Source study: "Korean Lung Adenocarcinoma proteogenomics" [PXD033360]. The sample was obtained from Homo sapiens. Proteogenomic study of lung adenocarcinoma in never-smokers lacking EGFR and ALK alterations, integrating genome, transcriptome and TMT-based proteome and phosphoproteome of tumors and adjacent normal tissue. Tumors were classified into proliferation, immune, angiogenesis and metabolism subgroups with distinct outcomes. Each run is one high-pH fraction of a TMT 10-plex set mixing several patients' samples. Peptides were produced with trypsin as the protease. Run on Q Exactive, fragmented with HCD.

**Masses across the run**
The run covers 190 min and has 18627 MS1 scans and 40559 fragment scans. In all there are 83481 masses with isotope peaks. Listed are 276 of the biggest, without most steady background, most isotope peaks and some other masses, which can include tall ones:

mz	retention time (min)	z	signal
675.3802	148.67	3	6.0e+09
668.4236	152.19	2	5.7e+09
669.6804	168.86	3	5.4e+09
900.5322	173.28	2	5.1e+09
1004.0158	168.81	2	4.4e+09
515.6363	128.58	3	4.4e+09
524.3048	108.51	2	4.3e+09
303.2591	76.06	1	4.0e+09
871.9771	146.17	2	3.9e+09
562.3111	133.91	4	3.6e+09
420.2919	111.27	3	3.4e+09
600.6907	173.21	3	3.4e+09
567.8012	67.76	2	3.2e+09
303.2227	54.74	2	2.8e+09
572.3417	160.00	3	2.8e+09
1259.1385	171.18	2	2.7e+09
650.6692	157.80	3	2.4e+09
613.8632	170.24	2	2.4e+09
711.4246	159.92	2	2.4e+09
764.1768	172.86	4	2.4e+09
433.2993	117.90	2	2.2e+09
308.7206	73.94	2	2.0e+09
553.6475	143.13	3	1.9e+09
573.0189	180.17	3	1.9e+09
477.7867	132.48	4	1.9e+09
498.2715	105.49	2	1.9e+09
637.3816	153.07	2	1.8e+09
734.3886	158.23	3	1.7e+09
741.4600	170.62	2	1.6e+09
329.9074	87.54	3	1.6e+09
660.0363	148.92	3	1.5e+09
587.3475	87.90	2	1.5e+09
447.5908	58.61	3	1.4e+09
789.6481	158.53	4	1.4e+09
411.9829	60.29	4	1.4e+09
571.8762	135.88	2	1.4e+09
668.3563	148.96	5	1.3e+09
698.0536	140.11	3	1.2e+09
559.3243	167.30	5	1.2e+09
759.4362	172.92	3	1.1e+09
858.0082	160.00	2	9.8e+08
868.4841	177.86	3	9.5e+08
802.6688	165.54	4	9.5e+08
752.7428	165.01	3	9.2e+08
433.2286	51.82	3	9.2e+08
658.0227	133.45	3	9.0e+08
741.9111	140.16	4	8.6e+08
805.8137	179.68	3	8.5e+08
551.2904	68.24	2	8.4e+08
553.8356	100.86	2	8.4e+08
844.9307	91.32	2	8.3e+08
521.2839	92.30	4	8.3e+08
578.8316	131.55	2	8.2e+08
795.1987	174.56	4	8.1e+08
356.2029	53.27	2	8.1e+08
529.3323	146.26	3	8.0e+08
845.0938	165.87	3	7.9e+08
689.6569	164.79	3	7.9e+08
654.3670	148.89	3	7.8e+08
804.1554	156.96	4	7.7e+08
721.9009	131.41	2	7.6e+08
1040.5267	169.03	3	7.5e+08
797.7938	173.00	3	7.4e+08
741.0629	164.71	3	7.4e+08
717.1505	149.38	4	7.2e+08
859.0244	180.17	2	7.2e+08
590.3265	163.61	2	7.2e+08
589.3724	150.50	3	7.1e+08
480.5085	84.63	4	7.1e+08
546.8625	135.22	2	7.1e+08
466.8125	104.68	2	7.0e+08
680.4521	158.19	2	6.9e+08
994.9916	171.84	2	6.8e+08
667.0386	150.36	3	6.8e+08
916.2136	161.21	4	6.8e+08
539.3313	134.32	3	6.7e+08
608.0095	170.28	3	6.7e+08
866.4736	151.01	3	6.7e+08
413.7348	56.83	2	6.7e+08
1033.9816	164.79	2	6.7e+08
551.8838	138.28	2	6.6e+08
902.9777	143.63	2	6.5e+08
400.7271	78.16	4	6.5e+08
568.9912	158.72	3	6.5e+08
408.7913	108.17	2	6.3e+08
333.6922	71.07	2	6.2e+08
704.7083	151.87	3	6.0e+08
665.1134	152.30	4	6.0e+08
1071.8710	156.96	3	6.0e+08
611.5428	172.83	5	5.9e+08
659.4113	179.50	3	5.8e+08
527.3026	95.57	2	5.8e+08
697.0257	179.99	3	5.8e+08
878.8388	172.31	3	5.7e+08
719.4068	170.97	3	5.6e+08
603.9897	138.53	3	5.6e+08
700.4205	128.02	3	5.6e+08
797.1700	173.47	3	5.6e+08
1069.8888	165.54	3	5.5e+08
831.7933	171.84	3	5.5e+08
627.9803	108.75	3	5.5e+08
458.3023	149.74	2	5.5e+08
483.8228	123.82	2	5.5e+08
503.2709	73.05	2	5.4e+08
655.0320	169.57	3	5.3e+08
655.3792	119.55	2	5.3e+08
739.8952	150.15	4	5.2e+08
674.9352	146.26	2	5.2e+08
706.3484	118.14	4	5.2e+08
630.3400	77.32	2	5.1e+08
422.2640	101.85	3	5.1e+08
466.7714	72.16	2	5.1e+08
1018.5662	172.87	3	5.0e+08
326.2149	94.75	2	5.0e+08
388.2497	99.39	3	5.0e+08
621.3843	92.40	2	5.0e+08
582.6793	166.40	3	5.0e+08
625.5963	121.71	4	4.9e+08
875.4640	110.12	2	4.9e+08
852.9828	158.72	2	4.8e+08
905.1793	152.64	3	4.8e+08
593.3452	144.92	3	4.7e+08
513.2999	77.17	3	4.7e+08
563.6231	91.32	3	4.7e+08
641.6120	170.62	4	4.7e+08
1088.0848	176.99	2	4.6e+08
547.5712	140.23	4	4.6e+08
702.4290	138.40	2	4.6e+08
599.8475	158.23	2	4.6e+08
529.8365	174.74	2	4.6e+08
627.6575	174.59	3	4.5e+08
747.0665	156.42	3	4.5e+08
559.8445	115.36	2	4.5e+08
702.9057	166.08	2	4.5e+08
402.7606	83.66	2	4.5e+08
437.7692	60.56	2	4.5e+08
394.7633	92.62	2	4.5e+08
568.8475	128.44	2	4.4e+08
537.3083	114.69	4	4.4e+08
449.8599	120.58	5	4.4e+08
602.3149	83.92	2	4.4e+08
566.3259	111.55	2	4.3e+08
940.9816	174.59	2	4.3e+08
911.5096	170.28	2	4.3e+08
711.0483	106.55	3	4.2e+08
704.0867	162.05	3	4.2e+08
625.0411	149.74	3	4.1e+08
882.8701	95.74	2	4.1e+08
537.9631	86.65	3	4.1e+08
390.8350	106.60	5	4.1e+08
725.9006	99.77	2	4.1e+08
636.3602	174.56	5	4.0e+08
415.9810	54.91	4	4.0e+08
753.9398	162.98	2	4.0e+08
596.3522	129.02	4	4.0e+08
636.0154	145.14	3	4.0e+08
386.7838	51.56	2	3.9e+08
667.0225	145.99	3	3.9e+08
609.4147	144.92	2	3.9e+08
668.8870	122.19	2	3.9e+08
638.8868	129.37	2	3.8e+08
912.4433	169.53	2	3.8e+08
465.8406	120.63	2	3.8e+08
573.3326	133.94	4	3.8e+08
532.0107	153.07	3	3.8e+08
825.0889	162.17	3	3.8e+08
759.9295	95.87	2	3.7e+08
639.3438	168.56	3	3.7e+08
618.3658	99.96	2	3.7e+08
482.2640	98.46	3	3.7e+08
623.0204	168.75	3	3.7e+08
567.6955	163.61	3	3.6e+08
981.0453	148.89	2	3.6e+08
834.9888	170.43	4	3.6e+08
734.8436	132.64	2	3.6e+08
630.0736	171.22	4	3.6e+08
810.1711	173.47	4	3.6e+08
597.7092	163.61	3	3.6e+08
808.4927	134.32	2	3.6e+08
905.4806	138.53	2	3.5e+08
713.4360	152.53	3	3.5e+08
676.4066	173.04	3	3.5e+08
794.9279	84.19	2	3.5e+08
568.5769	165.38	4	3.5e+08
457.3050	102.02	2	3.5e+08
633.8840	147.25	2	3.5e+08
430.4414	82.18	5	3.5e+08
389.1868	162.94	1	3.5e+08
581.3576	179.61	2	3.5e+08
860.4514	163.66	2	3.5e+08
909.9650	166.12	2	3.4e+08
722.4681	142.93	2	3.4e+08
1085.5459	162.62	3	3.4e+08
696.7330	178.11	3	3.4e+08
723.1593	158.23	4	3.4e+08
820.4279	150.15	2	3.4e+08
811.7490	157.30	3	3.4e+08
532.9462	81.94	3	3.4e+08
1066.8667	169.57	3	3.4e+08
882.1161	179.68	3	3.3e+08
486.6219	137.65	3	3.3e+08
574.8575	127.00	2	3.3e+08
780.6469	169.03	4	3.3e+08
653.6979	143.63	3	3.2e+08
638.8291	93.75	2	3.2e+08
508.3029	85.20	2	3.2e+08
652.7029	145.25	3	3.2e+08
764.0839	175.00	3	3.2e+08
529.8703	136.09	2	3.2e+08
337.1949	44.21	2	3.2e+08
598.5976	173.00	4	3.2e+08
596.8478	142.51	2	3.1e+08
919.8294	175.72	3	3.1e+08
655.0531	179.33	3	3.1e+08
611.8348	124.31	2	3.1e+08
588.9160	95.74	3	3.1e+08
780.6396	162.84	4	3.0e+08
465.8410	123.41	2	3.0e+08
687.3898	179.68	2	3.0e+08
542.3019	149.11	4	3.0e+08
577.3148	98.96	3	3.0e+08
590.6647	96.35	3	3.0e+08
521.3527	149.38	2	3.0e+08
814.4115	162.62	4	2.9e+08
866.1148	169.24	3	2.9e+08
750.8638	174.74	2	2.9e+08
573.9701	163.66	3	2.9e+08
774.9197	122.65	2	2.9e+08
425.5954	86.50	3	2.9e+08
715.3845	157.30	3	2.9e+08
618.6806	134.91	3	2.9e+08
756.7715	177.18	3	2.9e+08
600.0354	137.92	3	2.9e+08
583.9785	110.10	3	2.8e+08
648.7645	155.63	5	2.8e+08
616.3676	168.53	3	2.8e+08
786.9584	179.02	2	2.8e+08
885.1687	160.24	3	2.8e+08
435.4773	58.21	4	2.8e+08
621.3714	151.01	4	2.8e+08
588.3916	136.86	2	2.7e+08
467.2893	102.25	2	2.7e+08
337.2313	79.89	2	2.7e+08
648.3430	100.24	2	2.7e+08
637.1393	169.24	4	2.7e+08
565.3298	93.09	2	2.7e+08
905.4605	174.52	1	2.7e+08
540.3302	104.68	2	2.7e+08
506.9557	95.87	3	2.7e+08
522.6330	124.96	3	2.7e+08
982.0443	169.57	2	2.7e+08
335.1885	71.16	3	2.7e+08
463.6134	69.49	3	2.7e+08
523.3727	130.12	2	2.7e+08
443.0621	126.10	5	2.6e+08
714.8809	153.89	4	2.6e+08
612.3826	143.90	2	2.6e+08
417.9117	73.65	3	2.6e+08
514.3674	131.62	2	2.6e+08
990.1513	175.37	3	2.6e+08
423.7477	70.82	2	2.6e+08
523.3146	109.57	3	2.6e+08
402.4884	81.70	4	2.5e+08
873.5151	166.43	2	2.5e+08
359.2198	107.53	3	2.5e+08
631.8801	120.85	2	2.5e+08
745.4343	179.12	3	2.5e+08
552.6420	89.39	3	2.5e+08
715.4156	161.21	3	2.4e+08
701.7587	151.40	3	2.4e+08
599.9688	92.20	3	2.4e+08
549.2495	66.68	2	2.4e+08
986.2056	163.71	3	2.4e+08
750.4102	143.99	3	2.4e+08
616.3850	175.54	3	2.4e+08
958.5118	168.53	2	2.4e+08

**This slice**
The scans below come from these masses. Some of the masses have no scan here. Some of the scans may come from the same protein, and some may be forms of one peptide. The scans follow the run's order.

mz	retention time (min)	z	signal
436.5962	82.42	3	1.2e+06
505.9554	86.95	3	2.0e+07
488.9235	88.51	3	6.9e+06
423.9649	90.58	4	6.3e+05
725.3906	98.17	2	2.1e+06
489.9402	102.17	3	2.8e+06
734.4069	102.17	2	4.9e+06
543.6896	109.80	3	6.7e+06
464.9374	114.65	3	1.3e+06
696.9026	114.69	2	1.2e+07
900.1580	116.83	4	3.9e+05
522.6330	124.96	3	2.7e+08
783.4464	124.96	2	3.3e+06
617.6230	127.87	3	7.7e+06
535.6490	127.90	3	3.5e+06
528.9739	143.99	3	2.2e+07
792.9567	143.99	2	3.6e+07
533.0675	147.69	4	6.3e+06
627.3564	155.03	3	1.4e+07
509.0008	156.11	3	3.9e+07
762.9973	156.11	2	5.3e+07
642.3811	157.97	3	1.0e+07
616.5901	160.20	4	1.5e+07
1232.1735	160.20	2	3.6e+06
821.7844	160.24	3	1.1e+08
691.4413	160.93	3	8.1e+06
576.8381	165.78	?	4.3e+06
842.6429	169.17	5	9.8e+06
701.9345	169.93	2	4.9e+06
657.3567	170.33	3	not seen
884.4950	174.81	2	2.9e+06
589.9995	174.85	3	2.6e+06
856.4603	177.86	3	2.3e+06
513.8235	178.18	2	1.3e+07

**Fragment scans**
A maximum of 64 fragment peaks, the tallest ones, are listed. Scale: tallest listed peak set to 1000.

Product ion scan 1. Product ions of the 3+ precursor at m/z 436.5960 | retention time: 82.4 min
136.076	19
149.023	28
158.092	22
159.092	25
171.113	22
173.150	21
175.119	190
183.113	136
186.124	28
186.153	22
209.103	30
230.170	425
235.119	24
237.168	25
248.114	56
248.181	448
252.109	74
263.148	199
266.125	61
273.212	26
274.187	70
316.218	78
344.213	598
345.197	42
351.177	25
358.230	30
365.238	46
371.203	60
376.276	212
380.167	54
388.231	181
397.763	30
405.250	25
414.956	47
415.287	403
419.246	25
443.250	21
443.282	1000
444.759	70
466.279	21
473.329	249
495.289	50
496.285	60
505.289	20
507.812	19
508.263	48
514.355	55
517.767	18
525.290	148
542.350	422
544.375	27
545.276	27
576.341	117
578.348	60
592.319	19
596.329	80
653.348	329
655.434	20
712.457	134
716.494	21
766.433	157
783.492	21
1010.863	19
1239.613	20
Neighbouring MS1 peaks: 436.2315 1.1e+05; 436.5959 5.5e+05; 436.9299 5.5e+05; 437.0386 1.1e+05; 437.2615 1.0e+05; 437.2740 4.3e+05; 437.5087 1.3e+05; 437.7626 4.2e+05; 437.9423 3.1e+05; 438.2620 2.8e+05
Proposed sequence: (+229.16)-NVVLGAHNVR
Reliability: 99%
Source protein: Myeloblastin (PRTN3, P24158)
Explained peaks: y_1 at 175.119; y_2 at 274.187; y_3 at 388.231; y_4 at 525.290; y_4++ at 263.148; y_5 at 596.329; y_6 at 653.348; y_7 at 766.433; b_1 at 344.213; b_2 at 443.282; b_3 at 542.350; b_4 at 655.434; b_5 at 712.457; b_6 at 783.492; y_1-NH3 at 158.092; y_3-NH3 at 371.203; y_4-NH3 at 508.263; a_1 at 316.218; a_2 at 415.287; a_3 at 514.355; LG internal at 171.113; AH internal at 209.103; HN internal at 252.109; GAH internal at 266.125; HNV internal at 351.177; GAHN internal at 380.167; whole tag at 230.170

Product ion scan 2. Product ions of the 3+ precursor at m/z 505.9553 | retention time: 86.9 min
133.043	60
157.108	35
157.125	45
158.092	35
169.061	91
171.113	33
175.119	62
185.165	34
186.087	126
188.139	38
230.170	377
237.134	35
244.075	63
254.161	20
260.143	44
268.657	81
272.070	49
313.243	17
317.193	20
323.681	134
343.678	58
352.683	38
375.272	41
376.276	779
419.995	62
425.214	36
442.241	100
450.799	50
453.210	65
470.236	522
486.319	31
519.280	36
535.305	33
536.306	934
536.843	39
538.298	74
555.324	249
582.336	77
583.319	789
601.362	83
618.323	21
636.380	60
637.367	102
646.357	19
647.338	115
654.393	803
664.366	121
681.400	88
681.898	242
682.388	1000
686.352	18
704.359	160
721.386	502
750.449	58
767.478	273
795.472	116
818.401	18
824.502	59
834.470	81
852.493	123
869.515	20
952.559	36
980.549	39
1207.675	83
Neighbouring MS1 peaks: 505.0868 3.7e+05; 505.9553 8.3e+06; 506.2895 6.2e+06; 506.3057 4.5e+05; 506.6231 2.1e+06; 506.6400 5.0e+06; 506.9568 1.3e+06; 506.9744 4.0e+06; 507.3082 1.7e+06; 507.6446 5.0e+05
Proposed sequence: RPSEIVIGQC(+57.02)K(+229.16)
Reliability: 99%
Source protein: Histidine-rich glycoprotein (HRG, P04196)
Explained peaks: y_1 at 376.276; y_2 at 536.306; y_2++ at 268.657; y_3 at 664.366; y_4 at 721.386; y_5 at 834.470; b_2 at 254.161; b_4 at 470.236; b_5 at 583.319; b_6 at 682.388; b_7 at 795.472; b_8 at 852.493; b_9 at 980.549; y_2-NH3 at 519.280; y_2-NH3++ at 260.143; y_3-H2O at 646.357; y_3-NH3 at 647.338; y_4-NH3 at 704.359; y_4-NH3++ at 352.683; b_2-NH3 at 237.134; b_4-NH3 at 453.210; a_4 at 442.241; a_5 at 555.324; a_6 at 654.393; a_7 at 767.478; a_8 at 824.502; a_9 at 952.559; GQ-CO internal at 158.092; IG internal at 171.113; GQ internal at 186.087; immonium C(cam) at 133.043; whole tag at 230.170

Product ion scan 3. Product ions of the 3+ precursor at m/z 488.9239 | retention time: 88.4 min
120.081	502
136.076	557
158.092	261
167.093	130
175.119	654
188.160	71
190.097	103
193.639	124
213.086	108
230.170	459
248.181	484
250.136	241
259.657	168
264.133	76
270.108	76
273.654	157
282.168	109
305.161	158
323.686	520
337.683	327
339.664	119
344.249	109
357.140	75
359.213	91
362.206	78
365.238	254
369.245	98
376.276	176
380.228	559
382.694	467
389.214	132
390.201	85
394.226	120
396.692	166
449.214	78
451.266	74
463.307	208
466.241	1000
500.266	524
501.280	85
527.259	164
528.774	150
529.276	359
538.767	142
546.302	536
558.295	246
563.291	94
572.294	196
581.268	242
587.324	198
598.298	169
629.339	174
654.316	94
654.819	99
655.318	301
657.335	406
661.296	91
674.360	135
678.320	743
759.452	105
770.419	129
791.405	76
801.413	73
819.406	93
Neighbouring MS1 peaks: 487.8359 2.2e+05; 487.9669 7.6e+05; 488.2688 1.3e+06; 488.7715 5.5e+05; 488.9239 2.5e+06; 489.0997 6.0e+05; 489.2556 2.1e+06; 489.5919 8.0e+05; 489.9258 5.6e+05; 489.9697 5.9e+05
Proposed sequence: (+229.16)-RC(+57.02)QLPDGSFR
Reliability: 99%
Source protein: U5 small nuclear ribonucleoprotein 200 kDa helicase (SNRNP200, O75643)
Explained peaks: y_1 at 175.119; y_4 at 466.241; y_5 at 581.268; y_6 at 678.320; y_6++ at 339.664; y_7 at 791.405; b_1++ at 193.639; b_2 at 546.302; b_2++ at 273.654; b_3 at 674.360; b_3++ at 337.683; b_4++ at 394.226; b_6++ at 500.266; b_7++ at 528.774; b_8++ at 572.294; y_1-NH3 at 158.092; y_2-NH3 at 305.161; y_4-NH3 at 449.214; y_6-NH3 at 661.296; b_2-NH3 at 529.276; b_3-NH3 at 657.335; b_4-NH3 at 770.419; b_8-H2O++ at 563.291; PD internal at 213.086; PDG internal at 270.108; PDGS internal at 357.140; immonium F at 120.081; whole tag at 230.170

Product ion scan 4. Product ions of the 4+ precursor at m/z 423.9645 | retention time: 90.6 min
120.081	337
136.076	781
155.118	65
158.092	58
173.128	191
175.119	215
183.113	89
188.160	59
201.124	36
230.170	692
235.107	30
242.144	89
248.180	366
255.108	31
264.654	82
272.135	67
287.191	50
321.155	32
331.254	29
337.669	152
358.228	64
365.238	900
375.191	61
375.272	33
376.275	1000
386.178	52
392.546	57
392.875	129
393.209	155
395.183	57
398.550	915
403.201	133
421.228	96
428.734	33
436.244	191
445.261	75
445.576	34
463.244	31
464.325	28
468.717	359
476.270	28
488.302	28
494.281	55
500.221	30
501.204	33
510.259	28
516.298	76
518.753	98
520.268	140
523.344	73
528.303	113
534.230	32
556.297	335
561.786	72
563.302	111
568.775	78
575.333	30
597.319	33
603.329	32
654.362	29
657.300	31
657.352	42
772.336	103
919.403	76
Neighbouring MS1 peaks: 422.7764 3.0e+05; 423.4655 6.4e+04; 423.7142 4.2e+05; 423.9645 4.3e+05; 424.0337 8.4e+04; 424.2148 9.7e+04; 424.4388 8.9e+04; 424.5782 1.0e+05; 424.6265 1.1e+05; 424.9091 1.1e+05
Proposed sequence: (+229.16)-YYTVFDRDNNR isolated at M+1
Reliability: 99%
Source protein: Cathepsin D (CTSD, P07339)
Explained peaks: y_1 at 175.119; y_3 at 403.201; y_5++ at 337.669; y_6++ at 395.183; y_7++ at 468.717; y_9++ at 568.775; b_2 at 556.297; y_1-NH3 at 158.092; y_2-NH3 at 272.135; y_3-NH3 at 386.178; y_4-H2O at 500.221; y_4-NH3 at 501.204; y_5-NH3 at 657.300; y_6-NH3 at 772.336; y_7-NH3 at 919.403; a_1 at 365.238; a_2 at 528.303; TV-CO internal at 173.128; TV-H2O internal at 183.113; TV internal at 201.124; FDRD internal at 534.230; immonium F at 120.081; immonium Y at 136.076; whole tag at 230.170

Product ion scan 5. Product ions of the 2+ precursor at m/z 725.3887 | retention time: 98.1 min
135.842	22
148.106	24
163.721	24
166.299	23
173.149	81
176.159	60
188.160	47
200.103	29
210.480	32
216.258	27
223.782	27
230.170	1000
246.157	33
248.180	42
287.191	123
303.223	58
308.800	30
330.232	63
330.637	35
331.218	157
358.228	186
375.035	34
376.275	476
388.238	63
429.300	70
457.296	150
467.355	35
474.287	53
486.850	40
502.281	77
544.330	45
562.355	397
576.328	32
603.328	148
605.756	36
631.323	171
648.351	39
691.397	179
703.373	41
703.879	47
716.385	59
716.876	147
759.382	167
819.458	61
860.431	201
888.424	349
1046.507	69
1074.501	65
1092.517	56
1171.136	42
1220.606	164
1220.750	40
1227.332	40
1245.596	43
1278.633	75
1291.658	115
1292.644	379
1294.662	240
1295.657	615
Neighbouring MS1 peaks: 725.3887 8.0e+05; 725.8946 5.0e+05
Proposed sequence: (+229.16)-TGNEQEWK(+229.16)
Reliability: 99%
Source protein: CD48 antigen (CD48, P09326)
Explained peaks: y_1 at 376.275; y_2 at 562.355; y_3 at 691.397; y_4 at 819.458; b_1 at 331.218; b_2 at 388.238; b_3 at 502.281; b_4 at 631.323; b_5 at 759.382; b_6 at 888.424; b_7 at 1074.501; a_1 at 303.223; a_3 at 474.287; a_4 at 603.328; a_6 at 860.431; a_7 at 1046.507; p-H2O++ at 716.385; p-NH3++ at 716.876; whole tag at 230.170

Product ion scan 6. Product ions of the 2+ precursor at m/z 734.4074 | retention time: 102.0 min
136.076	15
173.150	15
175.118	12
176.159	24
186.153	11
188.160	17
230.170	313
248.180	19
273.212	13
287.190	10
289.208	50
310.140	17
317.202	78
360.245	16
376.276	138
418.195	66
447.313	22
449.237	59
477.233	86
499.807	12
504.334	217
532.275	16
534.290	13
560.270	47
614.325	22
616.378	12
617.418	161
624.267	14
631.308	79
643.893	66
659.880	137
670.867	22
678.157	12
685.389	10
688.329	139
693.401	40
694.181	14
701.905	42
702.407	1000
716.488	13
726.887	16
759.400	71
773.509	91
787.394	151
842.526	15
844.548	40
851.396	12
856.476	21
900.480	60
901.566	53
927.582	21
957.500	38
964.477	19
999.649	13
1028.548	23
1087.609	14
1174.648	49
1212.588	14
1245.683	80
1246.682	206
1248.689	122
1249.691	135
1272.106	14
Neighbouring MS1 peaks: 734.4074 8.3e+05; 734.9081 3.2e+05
Proposed sequence: (+229.16)-SC(+57.02)M(+15.99)AGVLGAK(+229.16)
Reliability: 99%
Source protein: Fibulin-2 (FBLN2, P98095)
Explained peaks: y_1 at 376.276; y_2 at 447.313; y_3 at 504.334; y_4 at 617.418; y_5 at 716.488; y_6 at 773.509; y_7 at 844.548; b_1 at 317.202; b_2 at 477.233; b_3 at 624.267; b_6 at 851.396; b_7 at 964.477; y_8-CH4SO at 927.582; y_9-CH4SO at 1087.609; b_3-CH4SO at 560.270; b_4-CH4SO at 631.308; b_5-CH4SO at 688.329; b_6-CH4SO at 787.394; b_7-CH4SO at 900.480; b_8-CH4SO at 957.500; a_1 at 289.208; a_2 at 449.237; p-CH4SO++ at 702.407; whole tag at 230.170

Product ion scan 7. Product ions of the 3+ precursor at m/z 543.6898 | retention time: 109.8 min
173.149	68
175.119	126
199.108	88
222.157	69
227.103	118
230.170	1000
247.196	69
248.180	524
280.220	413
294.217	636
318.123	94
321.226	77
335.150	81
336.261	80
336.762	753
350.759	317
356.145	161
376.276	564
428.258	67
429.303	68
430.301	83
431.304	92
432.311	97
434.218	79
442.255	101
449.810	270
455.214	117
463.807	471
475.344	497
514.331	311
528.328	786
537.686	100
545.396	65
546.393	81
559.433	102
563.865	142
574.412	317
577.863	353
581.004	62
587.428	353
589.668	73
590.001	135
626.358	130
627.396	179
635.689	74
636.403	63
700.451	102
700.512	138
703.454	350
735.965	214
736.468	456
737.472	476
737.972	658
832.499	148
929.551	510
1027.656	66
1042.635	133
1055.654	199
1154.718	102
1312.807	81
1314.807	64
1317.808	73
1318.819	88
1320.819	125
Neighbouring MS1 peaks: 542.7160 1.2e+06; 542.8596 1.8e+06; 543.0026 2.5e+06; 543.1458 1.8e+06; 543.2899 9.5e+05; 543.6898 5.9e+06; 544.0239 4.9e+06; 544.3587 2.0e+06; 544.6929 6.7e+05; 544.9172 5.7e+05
Proposed sequence: (+229.16)-K(+229.16)LPEEVVK(+229.16)
Reliability: 99%
Source protein: U5 small nuclear ribonucleoprotein 200 kDa helicase (SNRNP200, O75643)
Explained peaks: y_1 at 376.276; y_2 at 475.344; y_3 at 574.412; y_4 at 703.454; y_5 at 832.499; y_6 at 929.551; y_7 at 1042.635; b_1 at 587.428; b_1++ at 294.217; b_2 at 700.512; b_2++ at 350.759; b_4++ at 463.807; b_5 at 1055.654; b_5++ at 528.328; b_6 at 1154.718; b_6++ at 577.863; b_7++ at 627.396; a_1 at 559.433; a_5 at 1027.656; p-H2O+++ at 537.686; PE-CO internal at 199.108; PE internal at 227.103; PEE internal at 356.145; PEEV internal at 455.214; whole tag at 230.170

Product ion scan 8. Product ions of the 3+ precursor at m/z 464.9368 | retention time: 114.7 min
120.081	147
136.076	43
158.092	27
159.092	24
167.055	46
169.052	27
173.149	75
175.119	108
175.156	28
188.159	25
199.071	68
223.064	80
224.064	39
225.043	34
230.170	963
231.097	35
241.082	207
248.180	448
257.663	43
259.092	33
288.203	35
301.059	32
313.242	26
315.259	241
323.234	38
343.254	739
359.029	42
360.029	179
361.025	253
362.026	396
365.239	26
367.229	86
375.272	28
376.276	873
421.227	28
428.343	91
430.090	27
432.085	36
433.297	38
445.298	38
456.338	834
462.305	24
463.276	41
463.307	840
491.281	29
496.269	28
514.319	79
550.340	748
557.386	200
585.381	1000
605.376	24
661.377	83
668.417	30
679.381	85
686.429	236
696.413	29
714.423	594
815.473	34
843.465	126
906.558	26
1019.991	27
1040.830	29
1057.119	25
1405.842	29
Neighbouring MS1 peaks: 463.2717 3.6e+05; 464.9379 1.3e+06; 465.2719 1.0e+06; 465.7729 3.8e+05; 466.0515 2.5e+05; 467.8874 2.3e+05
Proposed sequence: (+229.16)-LLEEESSK(+229.16)
Reliability: 99%
Source protein: Switch-associated protein 70 (SWAP70, Q9UH65)
Explained peaks: y_1 at 376.276; y_2 at 463.307; y_3 at 550.340; y_4 at 679.381; b_1 at 343.254; b_2 at 456.338; b_3 at 585.381; b_4 at 714.423; b_5 at 843.465; y_2-H2O at 445.298; y_4-H2O at 661.377; b_4-H2O at 696.413; a_1 at 315.259; a_2 at 428.343; a_3 at 557.386; a_4 at 686.429; a_5 at 815.473; EE-CO internal at 231.097; EE-H2O internal at 241.082; EE internal at 259.092; whole tag at 230.170

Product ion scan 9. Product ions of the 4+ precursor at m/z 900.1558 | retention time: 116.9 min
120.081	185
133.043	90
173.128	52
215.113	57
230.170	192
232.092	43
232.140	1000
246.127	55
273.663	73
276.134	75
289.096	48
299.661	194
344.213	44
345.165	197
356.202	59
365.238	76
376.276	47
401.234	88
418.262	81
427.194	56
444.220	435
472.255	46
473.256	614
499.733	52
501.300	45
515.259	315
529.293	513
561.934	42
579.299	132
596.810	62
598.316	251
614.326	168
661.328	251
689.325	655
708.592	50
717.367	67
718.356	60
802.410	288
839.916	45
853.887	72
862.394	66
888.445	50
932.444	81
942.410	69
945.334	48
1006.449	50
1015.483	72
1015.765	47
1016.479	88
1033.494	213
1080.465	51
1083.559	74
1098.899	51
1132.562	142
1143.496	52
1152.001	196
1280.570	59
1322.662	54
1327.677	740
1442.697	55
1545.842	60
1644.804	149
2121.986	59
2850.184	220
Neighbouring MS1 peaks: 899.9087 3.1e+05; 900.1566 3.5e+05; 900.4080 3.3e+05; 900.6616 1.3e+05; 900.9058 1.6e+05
Proposed sequence: no confident match

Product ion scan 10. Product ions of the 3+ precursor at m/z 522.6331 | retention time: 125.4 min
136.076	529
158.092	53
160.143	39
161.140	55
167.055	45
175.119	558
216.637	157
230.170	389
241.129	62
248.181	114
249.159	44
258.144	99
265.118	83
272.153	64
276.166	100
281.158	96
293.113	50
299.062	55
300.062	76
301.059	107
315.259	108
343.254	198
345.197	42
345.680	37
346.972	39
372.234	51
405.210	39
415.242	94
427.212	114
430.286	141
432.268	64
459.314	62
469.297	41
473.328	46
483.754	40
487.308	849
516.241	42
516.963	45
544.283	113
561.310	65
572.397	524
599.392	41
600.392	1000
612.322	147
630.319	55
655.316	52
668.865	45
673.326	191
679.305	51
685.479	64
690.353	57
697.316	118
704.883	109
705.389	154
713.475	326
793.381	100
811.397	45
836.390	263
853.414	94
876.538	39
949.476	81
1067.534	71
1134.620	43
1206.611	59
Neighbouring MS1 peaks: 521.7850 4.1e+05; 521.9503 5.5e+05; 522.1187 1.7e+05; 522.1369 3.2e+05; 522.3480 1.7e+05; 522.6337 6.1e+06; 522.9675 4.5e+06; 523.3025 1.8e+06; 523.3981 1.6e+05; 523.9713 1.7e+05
Proposed sequence: (+229.16)-ISGLIYEETRGV
Reliability: 90%
Source protein: Histone H4 (H4C1, P62805)
Explained peaks: y_4 at 432.268; y_4++ at 216.637; y_5 at 561.310; y_5++ at 281.158; y_6 at 690.353; y_6++ at 345.680; y_7 at 853.414; y_7++ at 427.212; y_8++ at 483.754; y_11++ at 612.322; b_1 at 343.254; b_2 at 430.286; b_3 at 487.308; b_4 at 600.392; b_5 at 713.475; b_6 at 876.538; b_8 at 1134.620; y_5-NH3 at 544.283; y_5-H2O++ at 272.153; y_6-NH3 at 673.326; y_7-NH3 at 836.390; y_8-NH3 at 949.476; y_11-NH3 at 1206.611; b_3-H2O at 469.297; a_1 at 315.259; a_3 at 459.314; a_4 at 572.397; p-NH3+++ at 516.963; SGL internal at 258.144; YE-CO internal at 265.118; YE internal at 293.113; immonium Y at 136.076; whole tag at 230.170

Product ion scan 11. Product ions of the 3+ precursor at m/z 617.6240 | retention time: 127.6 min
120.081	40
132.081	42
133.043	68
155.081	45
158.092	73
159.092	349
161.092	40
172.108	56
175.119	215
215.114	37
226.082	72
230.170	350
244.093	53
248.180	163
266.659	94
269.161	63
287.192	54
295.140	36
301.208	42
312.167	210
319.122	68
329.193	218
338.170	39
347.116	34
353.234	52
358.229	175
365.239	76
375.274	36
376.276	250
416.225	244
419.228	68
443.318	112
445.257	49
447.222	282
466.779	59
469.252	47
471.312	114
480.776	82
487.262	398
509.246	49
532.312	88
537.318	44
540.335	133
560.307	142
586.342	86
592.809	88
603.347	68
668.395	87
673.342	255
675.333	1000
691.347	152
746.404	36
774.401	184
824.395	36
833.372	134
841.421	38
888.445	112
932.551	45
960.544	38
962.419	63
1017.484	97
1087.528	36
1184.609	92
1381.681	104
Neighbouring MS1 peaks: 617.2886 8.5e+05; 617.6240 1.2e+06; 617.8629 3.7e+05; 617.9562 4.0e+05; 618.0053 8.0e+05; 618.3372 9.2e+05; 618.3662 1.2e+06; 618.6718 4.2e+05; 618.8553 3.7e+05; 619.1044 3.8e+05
Proposed sequence: (+229.16)-GC(+57.02)IDVNEC(+57.02)WASPGR isolated at M+1
Reliability: 99%
Source protein: Fibulin-2 (FBLN2, P98095)
Explained peaks: y_1 at 175.119; y_3 at 329.193; y_4 at 416.225; y_5 at 487.262; y_6 at 673.342; y_7 at 833.372; y_8 at 962.419; b_1 at 287.192; b_2 at 447.222; b_3 at 560.307; b_4 at 675.333; b_5 at 774.401; b_6 at 888.445; b_7 at 1017.484; y_1-NH3 at 158.092; y_2-NH3 at 215.114; y_3-NH3 at 312.167; y_5-H2O at 469.252; a_2 at 419.228; a_3 at 532.312; a_5 at 746.404; PG internal at 155.081; NE-H2O internal at 226.082; NE internal at 244.093; C(+57.02)W-CO internal at 319.122; C(+57.02)W internal at 347.116; immonium C(cam) at 133.043; immonium W at 159.092; whole tag at 230.170

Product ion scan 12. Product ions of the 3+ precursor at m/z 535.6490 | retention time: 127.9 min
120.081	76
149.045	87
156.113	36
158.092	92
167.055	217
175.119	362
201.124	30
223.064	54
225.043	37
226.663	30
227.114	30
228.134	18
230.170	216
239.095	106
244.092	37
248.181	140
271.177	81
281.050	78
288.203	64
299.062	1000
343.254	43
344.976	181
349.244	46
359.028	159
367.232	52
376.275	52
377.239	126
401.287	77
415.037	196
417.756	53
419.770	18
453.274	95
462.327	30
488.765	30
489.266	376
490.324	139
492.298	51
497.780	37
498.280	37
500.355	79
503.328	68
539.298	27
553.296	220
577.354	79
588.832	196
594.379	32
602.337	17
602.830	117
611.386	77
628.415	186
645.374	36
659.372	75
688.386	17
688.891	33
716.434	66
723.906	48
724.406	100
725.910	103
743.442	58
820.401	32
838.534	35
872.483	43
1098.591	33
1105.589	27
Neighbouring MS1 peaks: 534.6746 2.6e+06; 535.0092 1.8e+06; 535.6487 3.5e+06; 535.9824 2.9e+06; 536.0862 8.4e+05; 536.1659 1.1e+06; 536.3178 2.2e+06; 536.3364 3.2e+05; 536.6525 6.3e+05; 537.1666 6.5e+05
Proposed sequence: (+229.16)-FLSREDQVILR
Reliability: 99%
Source protein: Epithelial splicing regulatory protein 2 (ESRP2, Q9H6T0)
Explained peaks: y_1 at 175.119; y_2 at 288.203; y_3 at 401.287; y_4 at 500.355; y_5 at 628.415; y_6 at 743.442; y_7 at 872.483; b_1 at 377.239; b_2 at 490.324; b_3 at 577.354; b_4++ at 367.232; b_6++ at 489.266; b_7 at 1105.589; b_7++ at 553.296; b_8++ at 602.830; b_9++ at 659.372; y_1-NH3 at 158.092; y_2-NH3 at 271.177; y_5-NH3 at 611.386; y_9-NH3 at 1098.591; b_4-NH3 at 716.434; a_1 at 349.244; a_2 at 462.327; LS internal at 201.124; QV internal at 228.134; DQ internal at 244.092; immonium F at 120.081; whole tag at 230.170

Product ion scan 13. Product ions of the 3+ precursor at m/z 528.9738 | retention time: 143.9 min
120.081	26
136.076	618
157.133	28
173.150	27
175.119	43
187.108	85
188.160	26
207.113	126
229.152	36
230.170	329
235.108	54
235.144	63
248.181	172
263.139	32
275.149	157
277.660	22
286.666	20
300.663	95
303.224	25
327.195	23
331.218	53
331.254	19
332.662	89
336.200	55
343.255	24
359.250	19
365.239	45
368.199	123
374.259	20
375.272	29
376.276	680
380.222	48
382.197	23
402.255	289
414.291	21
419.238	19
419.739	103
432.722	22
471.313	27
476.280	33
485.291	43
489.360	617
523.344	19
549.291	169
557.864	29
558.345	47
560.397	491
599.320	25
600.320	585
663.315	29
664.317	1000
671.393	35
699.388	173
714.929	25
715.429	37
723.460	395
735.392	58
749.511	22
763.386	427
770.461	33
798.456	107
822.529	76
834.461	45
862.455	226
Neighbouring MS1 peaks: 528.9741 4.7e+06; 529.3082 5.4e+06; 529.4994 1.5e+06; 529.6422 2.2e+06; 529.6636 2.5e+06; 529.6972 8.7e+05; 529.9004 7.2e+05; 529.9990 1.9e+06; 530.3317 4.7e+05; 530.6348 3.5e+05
Proposed sequence: (+229.16)-TAM(+15.99)DVVYALK(+229.16)
Reliability: 99%
Source protein: Histone H4 (H4C1, P62805)
Explained peaks: y_1 at 376.276; y_2 at 489.360; y_3 at 560.397; y_4 at 723.460; y_5 at 822.529; b_1 at 331.218; b_2 at 402.255; b_3 at 549.291; b_4 at 664.317; b_5 at 763.386; b_6 at 862.455; y_1-NH3 at 359.250; b_3-CH4SO at 485.291; b_4-CH4SO at 600.320; b_5-CH4SO at 699.388; b_6-CH4SO at 798.456; a_1 at 303.224; a_2 at 374.259; a_5 at 735.392; a_6 at 834.461; YA-CO internal at 207.113; YA internal at 235.108; VY-CO internal at 235.144; VY internal at 263.139; immonium Y at 136.076; whole tag at 230.170

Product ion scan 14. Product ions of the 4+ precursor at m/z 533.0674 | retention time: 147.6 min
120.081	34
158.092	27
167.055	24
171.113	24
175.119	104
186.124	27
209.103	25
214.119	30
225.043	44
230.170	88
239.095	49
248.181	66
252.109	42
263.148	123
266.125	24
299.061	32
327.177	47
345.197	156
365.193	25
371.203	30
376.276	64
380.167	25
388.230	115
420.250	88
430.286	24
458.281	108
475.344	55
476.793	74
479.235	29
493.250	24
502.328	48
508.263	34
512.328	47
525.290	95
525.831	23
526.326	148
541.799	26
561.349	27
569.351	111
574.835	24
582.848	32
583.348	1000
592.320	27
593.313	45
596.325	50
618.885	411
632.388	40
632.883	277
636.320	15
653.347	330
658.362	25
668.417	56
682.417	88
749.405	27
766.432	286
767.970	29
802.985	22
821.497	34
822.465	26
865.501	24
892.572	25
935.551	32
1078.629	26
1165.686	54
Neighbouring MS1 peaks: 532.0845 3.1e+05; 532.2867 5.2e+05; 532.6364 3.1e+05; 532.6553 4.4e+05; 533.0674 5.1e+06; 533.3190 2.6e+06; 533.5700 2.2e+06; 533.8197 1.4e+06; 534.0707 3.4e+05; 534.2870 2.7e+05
Compared with scan 1, this peptide measures about 821.47 Da heavier. Shared peaks include that scan's y_1, y_3, y_4, y_4++, y_5, y_6 and y_7. Shifted by that mass: scan 1's b_1 to 1165.686 (b_8 here).
Proposed sequence: (+229.16)-DIPQRLVNVVLGAHNVR
Reliability: 99%
Source protein: Myeloblastin (PRTN3, P24158)
Explained peaks: y_1 at 175.119; y_3 at 388.230; y_4 at 525.290; y_4++ at 263.148; y_5 at 596.325; y_6 at 653.347; y_6++ at 327.177; y_7 at 766.432; y_8 at 865.501; b_1 at 345.197; b_2 at 458.281; b_5++ at 420.250; b_6++ at 476.793; b_7++ at 526.326; b_8 at 1165.686; b_8++ at 583.348; b_9++ at 632.883; b_10++ at 682.417; b_13++ at 802.985; y_1-NH3 at 158.092; y_3-NH3 at 371.203; y_4-NH3 at 508.263; y_6-NH3 at 636.320; y_7-NH3 at 749.405; b_5-NH3 at 822.465; b_6-NH3 at 935.551; b_8-NH3++ at 574.835; a_2 at 430.286; LG internal at 171.113; VN-CO internal at 186.124; AH internal at 209.103; VN internal at 214.119; HN internal at 252.109; GAH internal at 266.125; GAHN internal at 380.167; whole tag at 230.170

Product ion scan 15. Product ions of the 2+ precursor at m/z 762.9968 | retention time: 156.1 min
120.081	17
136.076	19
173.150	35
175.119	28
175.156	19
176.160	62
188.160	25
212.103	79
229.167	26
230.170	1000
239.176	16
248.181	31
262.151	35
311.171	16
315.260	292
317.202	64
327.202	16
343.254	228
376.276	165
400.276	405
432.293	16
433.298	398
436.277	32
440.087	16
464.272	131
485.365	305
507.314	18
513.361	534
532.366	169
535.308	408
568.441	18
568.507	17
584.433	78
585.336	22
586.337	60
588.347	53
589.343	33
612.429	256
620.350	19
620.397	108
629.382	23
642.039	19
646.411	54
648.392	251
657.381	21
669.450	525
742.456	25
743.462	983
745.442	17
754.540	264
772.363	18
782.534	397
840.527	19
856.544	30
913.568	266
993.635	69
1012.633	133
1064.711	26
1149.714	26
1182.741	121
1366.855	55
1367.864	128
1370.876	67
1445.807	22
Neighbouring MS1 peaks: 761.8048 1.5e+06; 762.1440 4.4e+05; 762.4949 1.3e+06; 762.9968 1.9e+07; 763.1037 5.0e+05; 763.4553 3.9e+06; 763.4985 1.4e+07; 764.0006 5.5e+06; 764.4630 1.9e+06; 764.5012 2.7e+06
Proposed sequence: (+229.16)-IGIVGLPNVGK(+229.16)
Reliability: 99%
Source protein: Obg-like ATPase 1 (OLA1, Q9NTK5)
Explained peaks: y_1 at 376.276; y_2 at 433.298; y_3 at 532.366; y_4 at 646.411; y_5 at 743.462; y_6 at 856.544; y_7 at 913.568; y_8 at 1012.633; y_10 at 1182.741; b_1 at 343.254; b_2 at 400.276; b_3 at 513.361; b_4 at 612.429; b_5 at 669.450; b_6 at 782.534; b_8 at 993.635; b_10 at 1149.714; y_4-NH3 at 629.382; a_1 at 315.260; a_3 at 485.365; a_4 at 584.433; a_6 at 754.540; PN internal at 212.103; PNV internal at 311.171; GIVG internal at 327.202; whole tag at 230.170

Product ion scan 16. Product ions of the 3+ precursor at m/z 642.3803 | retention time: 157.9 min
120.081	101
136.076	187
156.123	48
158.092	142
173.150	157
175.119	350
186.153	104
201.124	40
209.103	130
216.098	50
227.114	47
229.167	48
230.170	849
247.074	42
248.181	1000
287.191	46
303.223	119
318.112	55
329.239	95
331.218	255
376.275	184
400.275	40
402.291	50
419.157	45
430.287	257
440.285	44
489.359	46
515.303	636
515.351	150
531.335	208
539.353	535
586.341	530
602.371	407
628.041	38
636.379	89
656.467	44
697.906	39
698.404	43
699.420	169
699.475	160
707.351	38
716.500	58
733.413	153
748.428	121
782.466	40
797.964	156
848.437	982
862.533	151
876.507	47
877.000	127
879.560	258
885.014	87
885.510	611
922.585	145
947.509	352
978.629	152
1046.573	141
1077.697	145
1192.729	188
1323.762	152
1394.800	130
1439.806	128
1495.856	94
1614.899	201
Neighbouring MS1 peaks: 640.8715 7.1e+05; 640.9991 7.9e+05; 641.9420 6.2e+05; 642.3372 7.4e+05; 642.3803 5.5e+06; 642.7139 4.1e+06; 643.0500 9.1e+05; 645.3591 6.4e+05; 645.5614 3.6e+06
Proposed sequence: (+229.16)-TVTAMDVVYALK(+229.16)R
Reliability: 99%
Source protein: Histone H4 (H4C1, P62805)
Explained peaks: y_1 at 175.119; y_4 at 716.500; y_5 at 879.560; y_5++ at 440.285; y_6 at 978.629; y_7 at 1077.697; y_7++ at 539.353; y_8 at 1192.729; y_9 at 1323.762; y_10 at 1394.800; y_10++ at 697.906; y_11 at 1495.856; y_11++ at 748.428; y_12++ at 797.964; b_1 at 331.218; b_2 at 430.287; b_3 at 531.335; b_4 at 602.371; b_5 at 733.413; b_6 at 848.437; b_7 at 947.509; b_8 at 1046.573; y_1-NH3 at 158.092; y_2-NH3 at 515.351; y_4-NH3 at 699.475; y_5-NH3 at 862.533; a_1 at 303.223; a_2 at 402.291; p-H2O+++ at 636.379; VT internal at 201.124; MD internal at 247.074; AMD internal at 318.112; TAMD internal at 419.157; immonium Y at 136.076; whole tag at 230.170; y_10++ isotope at 698.404

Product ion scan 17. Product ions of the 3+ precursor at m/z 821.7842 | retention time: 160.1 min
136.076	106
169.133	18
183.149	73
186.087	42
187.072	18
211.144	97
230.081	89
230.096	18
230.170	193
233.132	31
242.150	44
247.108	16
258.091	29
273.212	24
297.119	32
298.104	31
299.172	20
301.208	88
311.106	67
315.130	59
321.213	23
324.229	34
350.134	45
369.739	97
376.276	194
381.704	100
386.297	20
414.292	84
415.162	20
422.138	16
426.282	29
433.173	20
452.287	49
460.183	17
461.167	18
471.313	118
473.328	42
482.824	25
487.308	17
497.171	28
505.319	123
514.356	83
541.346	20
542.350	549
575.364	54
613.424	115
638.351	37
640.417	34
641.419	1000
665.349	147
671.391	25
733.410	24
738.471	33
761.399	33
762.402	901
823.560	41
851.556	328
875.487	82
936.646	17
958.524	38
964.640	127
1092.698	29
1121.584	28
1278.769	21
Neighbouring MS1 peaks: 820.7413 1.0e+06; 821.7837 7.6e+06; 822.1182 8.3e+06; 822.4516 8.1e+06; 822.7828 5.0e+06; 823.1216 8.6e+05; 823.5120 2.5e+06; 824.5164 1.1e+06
Proposed sequence: (+229.16)-AIGAVPLIQGEYM(+15.99)IPC(+57.02)EK(+229.16)
Reliability: 99%
Source protein: Cathepsin D (CTSD, P07339)
Explained peaks: y_1 at 376.276; y_2 at 505.319; y_3 at 665.349; y_4 at 762.402; y_4++ at 381.704; y_5 at 875.487; b_1 at 301.208; b_2 at 414.292; b_3 at 471.313; b_4 at 542.350; b_5 at 641.419; b_6 at 738.471; b_7 at 851.556; b_8 at 964.640; b_9 at 1092.698; b_11 at 1278.769; y_2-H2O at 487.308; y_6-CH4SO at 958.524; y_7-CH4SO at 1121.584; a_1 at 273.212; a_2 at 386.297; a_4 at 514.356; a_5 at 613.424; a_7 at 823.560; a_8 at 936.646; PL-CO internal at 183.149; QG internal at 186.087; GE internal at 187.072; PL internal at 211.144; PC(+57.02)-CO internal at 230.096; IQ internal at 242.150; PC(+57.02) internal at 258.091; QGE-H2O internal at 297.119; IQG internal at 299.172; YM(+15.99) internal at 311.106; QGE internal at 315.130; PLI internal at 324.229; GEY internal at 350.134; PLIQ internal at 452.287; GEYM(+15.99) internal at 497.171; PLIQGE internal at 638.351; immonium Y at 136.076; whole tag at 230.170

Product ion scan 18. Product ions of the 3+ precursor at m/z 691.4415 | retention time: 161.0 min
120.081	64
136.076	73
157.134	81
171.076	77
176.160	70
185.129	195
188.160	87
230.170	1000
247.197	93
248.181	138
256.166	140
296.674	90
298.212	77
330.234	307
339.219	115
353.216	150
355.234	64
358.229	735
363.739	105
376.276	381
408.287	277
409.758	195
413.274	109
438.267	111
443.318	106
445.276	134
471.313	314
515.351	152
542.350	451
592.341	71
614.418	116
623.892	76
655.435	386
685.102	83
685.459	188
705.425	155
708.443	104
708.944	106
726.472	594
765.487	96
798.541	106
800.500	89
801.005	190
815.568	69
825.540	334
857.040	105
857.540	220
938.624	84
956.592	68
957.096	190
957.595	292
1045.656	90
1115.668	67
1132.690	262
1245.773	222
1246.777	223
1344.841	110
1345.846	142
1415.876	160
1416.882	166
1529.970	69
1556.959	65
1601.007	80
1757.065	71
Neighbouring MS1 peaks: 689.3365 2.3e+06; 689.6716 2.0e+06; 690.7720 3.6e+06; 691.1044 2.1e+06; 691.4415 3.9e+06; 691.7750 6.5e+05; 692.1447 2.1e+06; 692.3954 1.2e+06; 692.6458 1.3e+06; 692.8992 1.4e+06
Proposed sequence: (+229.16)-QIALAVLSTELAVRK(+229.16) isolated at M+2
Reliability: 99%
Source protein: Multifunctional protein CAD (CAD, P27708)
Explained peaks: y_1 at 376.276; y_5 at 815.568; y_5++ at 408.287; y_7 at 1045.656; y_8 at 1132.690; y_9 at 1245.773; y_10 at 1344.841; y_11 at 1415.876; y_11++ at 708.443; y_13++ at 800.500; y_14++ at 857.040; b_1 at 358.229; b_2 at 471.313; b_3 at 542.350; b_4 at 655.435; b_5 at 726.472; b_6 at 825.540; b_7 at 938.624; y_2-NH3 at 515.351; y_3-NH3 at 614.418; y_4-NH3 at 685.459; y_5-NH3 at 798.541; y_8-NH3 at 1115.668; a_1 at 330.234; a_2 at 443.318; p-NH3+++ at 685.102; IA-CO internal at 157.134; IA internal at 185.129; ALA internal at 256.166; IAL internal at 298.212; ALAV internal at 355.234; whole tag at 230.170; y_11++ isotope at 708.944; y_13++ isotope at 801.005; y_14++ isotope at 857.540; y_9 isotope at 1246.777; y_10 isotope at 1345.846; y_11 isotope at 1416.882

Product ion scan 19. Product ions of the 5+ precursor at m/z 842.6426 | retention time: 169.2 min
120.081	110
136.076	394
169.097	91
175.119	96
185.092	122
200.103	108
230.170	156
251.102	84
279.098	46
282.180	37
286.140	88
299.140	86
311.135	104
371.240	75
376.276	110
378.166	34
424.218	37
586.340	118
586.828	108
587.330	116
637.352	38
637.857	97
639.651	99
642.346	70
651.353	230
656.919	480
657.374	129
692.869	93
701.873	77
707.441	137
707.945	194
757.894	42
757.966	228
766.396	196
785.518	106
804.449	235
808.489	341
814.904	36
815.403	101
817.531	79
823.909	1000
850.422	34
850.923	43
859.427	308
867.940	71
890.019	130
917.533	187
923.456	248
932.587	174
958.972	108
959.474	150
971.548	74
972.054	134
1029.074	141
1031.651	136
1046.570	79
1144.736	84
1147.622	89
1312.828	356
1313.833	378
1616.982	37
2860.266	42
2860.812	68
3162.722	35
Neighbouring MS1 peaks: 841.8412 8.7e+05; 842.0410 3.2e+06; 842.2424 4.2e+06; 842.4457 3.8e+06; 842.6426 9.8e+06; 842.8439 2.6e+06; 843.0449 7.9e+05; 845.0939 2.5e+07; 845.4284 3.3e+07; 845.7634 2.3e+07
Proposed sequence: (+229.16)-INEAFIEM(+15.99)ATTEDAQAAVDYYTTTPALVFGK(+229.16)PVR isolated at M+2
Reliability: 98%
Source protein: Matrin-3 (MATR3, P43243)
Explained peaks: y_1 at 175.119; y_3 at 371.240; y_5 at 785.518; y_6 at 932.587; y_7 at 1031.651; y_8 at 1144.736; y_10 at 1312.828; y_10++ at 656.919; y_11++ at 707.441; y_12++ at 757.966; y_13++ at 808.489; y_14++ at 890.019; y_15++ at 971.548; y_16++ at 1029.074; b_3 at 586.340; b_4 at 657.374; b_5 at 804.449; b_6 at 917.533; b_7 at 1046.570; PA internal at 169.097; AQ internal at 200.103; DY-CO internal at 251.102; DY internal at 279.098; PAL internal at 282.180; AVD internal at 286.140; VDY internal at 378.166; immonium F at 120.081; immonium Y at 136.076; whole tag at 230.170; y_11++ isotope at 707.945; y_15++ isotope at 972.054; y_10 isotope at 1313.833

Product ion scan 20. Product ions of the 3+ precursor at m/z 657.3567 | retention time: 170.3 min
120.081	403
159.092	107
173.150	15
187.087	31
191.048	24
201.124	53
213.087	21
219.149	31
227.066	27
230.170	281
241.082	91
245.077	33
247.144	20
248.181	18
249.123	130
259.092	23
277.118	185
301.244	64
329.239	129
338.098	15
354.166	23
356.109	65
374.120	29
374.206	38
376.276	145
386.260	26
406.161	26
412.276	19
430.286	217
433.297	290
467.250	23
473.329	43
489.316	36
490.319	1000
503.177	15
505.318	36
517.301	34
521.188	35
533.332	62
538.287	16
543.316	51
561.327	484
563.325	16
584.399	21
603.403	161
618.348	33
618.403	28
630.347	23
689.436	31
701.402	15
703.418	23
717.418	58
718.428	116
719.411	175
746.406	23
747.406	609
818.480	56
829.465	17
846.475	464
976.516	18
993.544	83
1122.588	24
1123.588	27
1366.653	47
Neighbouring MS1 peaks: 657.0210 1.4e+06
Proposed sequence: (+229.16)-VTMWVFEEDIGGK(+229.16) isolated at M+1
Reliability: 99%
Source protein: Glycerol-3-phosphate dehydrogenase [NAD(+)], cytoplasmic (GPD1, P21695)
Explained peaks: y_1 at 376.276; y_2 at 433.297; y_3 at 490.319; y_4 at 603.403; y_5 at 718.428; y_7 at 976.516; y_8 at 1123.588; b_1 at 329.239; b_2 at 430.286; b_3 at 561.327; b_4 at 747.406; b_5 at 846.475; b_6 at 993.544; b_7 at 1122.588; b_9 at 1366.653; y_5-NH3 at 701.402; y_6-H2O at 829.465; b_2-H2O at 412.276; b_3-H2O at 543.316; a_1 at 301.244; a_3 at 533.332; a_4 at 719.411; a_5 at 818.480; VF-CO internal at 219.149; ED-H2O internal at 227.066; EE-H2O internal at 241.082; ED internal at 245.077; VF internal at 247.144; FE-CO internal at 249.123; EE internal at 259.092; FE internal at 277.118; EED-H2O internal at 356.109; EED internal at 374.120; FEE internal at 406.161; FEED internal at 521.188; immonium F at 120.081; immonium W at 159.092; whole tag at 230.170

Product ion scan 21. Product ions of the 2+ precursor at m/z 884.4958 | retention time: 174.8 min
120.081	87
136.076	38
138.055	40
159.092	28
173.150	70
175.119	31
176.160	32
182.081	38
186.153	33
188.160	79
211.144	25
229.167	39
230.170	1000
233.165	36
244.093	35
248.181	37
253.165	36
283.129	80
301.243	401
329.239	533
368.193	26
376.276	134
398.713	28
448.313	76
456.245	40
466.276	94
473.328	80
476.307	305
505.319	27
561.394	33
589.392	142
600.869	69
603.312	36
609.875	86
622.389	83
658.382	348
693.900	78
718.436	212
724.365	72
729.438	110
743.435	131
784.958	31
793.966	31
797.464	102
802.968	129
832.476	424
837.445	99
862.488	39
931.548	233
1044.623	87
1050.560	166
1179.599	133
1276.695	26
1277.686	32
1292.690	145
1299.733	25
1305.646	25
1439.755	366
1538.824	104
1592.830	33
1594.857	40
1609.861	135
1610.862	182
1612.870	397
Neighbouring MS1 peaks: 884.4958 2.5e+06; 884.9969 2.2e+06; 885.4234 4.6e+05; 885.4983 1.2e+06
Proposed sequence: (+229.16)-VFLENVIRDAVTY
Reliability: 99%
Source protein: Histone H4 (H4C1, P62805)
Explained peaks: y_1 at 182.081; y_2 at 283.129; y_6 at 724.365; y_7 at 837.445; y_9 at 1050.560; y_10 at 1179.599; y_11 at 1292.690; y_12 at 1439.755; b_1 at 329.239; b_2 at 476.307; b_3 at 589.392; b_4 at 718.436; b_5 at 832.476; b_6 at 931.548; b_7 at 1044.623; b_8++ at 600.869; b_9++ at 658.382; b_10++ at 693.900; b_11++ at 743.435; b_12++ at 793.966; b_12-H2O++ at 784.958; a_1 at 301.243; a_2 at 448.313; a_3 at 561.394; EN internal at 244.093; LENV internal at 456.245; immonium F at 120.081; immonium Y at 136.076; whole tag at 230.170

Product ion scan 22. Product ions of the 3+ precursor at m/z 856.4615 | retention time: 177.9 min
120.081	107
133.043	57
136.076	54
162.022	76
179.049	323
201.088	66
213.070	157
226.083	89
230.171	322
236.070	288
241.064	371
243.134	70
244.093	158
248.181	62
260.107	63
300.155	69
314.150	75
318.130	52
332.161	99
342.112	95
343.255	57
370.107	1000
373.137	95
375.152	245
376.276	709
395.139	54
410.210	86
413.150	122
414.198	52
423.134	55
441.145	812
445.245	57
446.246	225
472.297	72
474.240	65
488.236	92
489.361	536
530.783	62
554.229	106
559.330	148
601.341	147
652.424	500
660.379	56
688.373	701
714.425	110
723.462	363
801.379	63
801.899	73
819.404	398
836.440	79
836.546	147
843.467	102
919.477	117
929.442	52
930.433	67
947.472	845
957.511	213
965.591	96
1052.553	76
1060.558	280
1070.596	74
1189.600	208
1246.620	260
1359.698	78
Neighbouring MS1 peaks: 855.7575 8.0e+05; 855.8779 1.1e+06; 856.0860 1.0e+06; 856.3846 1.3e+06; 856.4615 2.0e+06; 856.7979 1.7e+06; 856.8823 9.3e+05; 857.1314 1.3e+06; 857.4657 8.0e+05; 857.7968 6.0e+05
Proposed sequence: (+229.16)-TDLEMQIEGLNEELAYLK(+229.16)
Reliability: 99%
Source protein: Keratin, type I cytoskeletal 15 (KRT15, P19012) (or a close relative), a common contaminant
Explained peaks: y_1 at 376.276; y_2 at 489.361; y_3 at 652.424; y_4 at 723.462; y_5 at 836.546; y_6 at 965.591; b_2 at 446.246; b_3 at 559.330; b_4 at 688.373; b_6 at 947.472; b_7 at 1060.558; b_8 at 1189.600; b_9 at 1246.620; b_10 at 1359.698; a_4 at 660.379; a_6 at 919.477; NE-H2O internal at 226.083; LE internal at 243.134; NE internal at 244.093; MQ internal at 260.107; IEG internal at 300.155; NEE internal at 373.137; EGLN internal at 414.198; immonium Y at 136.076; whole tag at 230.171

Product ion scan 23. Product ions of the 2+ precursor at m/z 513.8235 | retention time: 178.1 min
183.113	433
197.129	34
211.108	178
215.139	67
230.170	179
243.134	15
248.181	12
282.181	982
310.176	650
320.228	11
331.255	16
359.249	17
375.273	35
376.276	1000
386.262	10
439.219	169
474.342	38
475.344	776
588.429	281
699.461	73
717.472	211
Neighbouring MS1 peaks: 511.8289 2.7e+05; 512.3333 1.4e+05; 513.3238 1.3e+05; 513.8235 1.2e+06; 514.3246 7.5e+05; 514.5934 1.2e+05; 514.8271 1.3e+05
Proposed sequence: (+42.01)-IGPIIDK(+229.16)
Reliability: 70%
Other possibilities: (+42.01)-IGPLLDK(+229.16) 10%
These differ only by I and L, which have the same mass.
Source protein: Obg-like ATPase 1 (OLA1, Q9NTK5) (or a close relative), if the peptide is right
Explained peaks (best match): y_1 at 376.276; y_4 at 717.472; b_3 at 310.176; y_1-NH3 at 359.249; y_4-H2O at 699.461; a_3 at 282.181; whole tag at 230.170

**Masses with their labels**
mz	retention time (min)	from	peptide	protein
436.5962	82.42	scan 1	(+229.16)-NVVLGAHNVR	PRTN3
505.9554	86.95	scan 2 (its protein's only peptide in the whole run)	RPSEIVIGQC(+57.02)K(+229.16)	HRG (rests on one peptide)
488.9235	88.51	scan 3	(+229.16)-RC(+57.02)QLPDGSFR	SNRNP200
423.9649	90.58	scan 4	(+229.16)-YYTVFDRDNNR isolated at M+1	CTSD
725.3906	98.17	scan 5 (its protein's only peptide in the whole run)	(+229.16)-TGNEQEWK(+229.16)	CD48 (rests on one peptide)
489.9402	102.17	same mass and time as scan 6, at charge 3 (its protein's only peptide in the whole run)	(+229.16)-SC(+57.02)M(+15.99)AGVLGAK(+229.16)	FBLN2 (rests on one peptide)
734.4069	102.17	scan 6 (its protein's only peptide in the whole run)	(+229.16)-SC(+57.02)M(+15.99)AGVLGAK(+229.16)	FBLN2 (rests on one peptide)
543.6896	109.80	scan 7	(+229.16)-K(+229.16)LPEEVVK(+229.16)	SNRNP200
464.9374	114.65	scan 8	(+229.16)-LLEEESSK(+229.16)	SWAP70
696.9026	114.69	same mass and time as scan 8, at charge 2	(+229.16)-LLEEESSK(+229.16)	SWAP70
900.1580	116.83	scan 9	unlabelled	-
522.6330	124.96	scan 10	(+229.16)-ISGLIYEETRGV	H4C1
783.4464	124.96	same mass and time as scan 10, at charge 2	(+229.16)-ISGLIYEETRGV	H4C1
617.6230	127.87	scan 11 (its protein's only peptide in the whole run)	(+229.16)-GC(+57.02)IDVNEC(+57.02)WASPGR isolated at M+1	FBLN2 (rests on one peptide)
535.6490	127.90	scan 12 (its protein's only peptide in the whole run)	(+229.16)-FLSREDQVILR	ESRP2 (rests on one peptide)
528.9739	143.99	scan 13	(+229.16)-TAM(+15.99)DVVYALK(+229.16)	H4C1
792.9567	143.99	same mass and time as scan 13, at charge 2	(+229.16)-TAM(+15.99)DVVYALK(+229.16)	H4C1
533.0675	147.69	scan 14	(+229.16)-DIPQRLVNVVLGAHNVR	PRTN3
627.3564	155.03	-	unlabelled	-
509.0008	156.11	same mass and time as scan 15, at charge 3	(+229.16)-IGIVGLPNVGK(+229.16)	OLA1
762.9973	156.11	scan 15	(+229.16)-IGIVGLPNVGK(+229.16)	OLA1
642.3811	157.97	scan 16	(+229.16)-TVTAMDVVYALK(+229.16)R	H4C1
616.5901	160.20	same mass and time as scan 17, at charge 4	(+229.16)-AIGAVPLIQGEYM(+15.99)IPC(+57.02)EK(+229.16)	CTSD
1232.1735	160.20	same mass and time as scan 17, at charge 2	(+229.16)-AIGAVPLIQGEYM(+15.99)IPC(+57.02)EK(+229.16)	CTSD
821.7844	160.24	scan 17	(+229.16)-AIGAVPLIQGEYM(+15.99)IPC(+57.02)EK(+229.16)	CTSD
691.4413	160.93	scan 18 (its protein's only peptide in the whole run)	(+229.16)-QIALAVLSTELAVRK(+229.16) isolated at M+2	CAD (rests on one peptide)
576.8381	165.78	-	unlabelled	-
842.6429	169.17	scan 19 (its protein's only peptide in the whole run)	(+229.16)-INEAFIEM(+15.99)ATTEDAQAAVDYYTTTPALVFGK(+229.16)PVR isolated at M+2	MATR3 (rests on one peptide)
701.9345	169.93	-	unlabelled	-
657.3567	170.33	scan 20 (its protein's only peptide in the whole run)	(+229.16)-VTMWVFEEDIGGK(+229.16) isolated at M+1	GPD1 (rests on one peptide)
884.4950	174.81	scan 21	(+229.16)-VFLENVIRDAVTY	H4C1
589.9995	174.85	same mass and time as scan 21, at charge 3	(+229.16)-VFLENVIRDAVTY	H4C1
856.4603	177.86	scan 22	(+229.16)-TDLEMQIEGLNEELAYLK(+229.16)	KRT15 (or a close relative), a contaminant
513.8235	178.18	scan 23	(+42.01)-IGPIIDK(+229.16) (uncertain)	OLA1 (or a close relative), if the peptide is right

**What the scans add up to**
- Scans 1 and 14: 2 peptides of Myeloblastin (PRTN3, P24158). These scans cover residues 75-91 of its 256 residues.
- Scans 3 and 7: 2 peptides of U5 small nuclear ribonucleoprotein 200 kDa helicase (SNRNP200, O75643). These scans cover residues 427-436 and 1134-1141 of its 2136 residues.
- Scans 4 and 17: 2 peptides of Cathepsin D (CTSD, P07339). These scans cover residues 314-331 and 393-403 of its 412 residues.
- Scans 6 and 11: 2 peptides of Fibulin-2 (FBLN2, P98095). These scans cover residues 488-497 and 898-911 of its 1184 residues.
- Scans 10, 13, 16 and 21: 4 peptides of Histone H4 (H4C1, P62805). These scans cover residues 47-58, 61-73 and 81-93 of its 103 residues.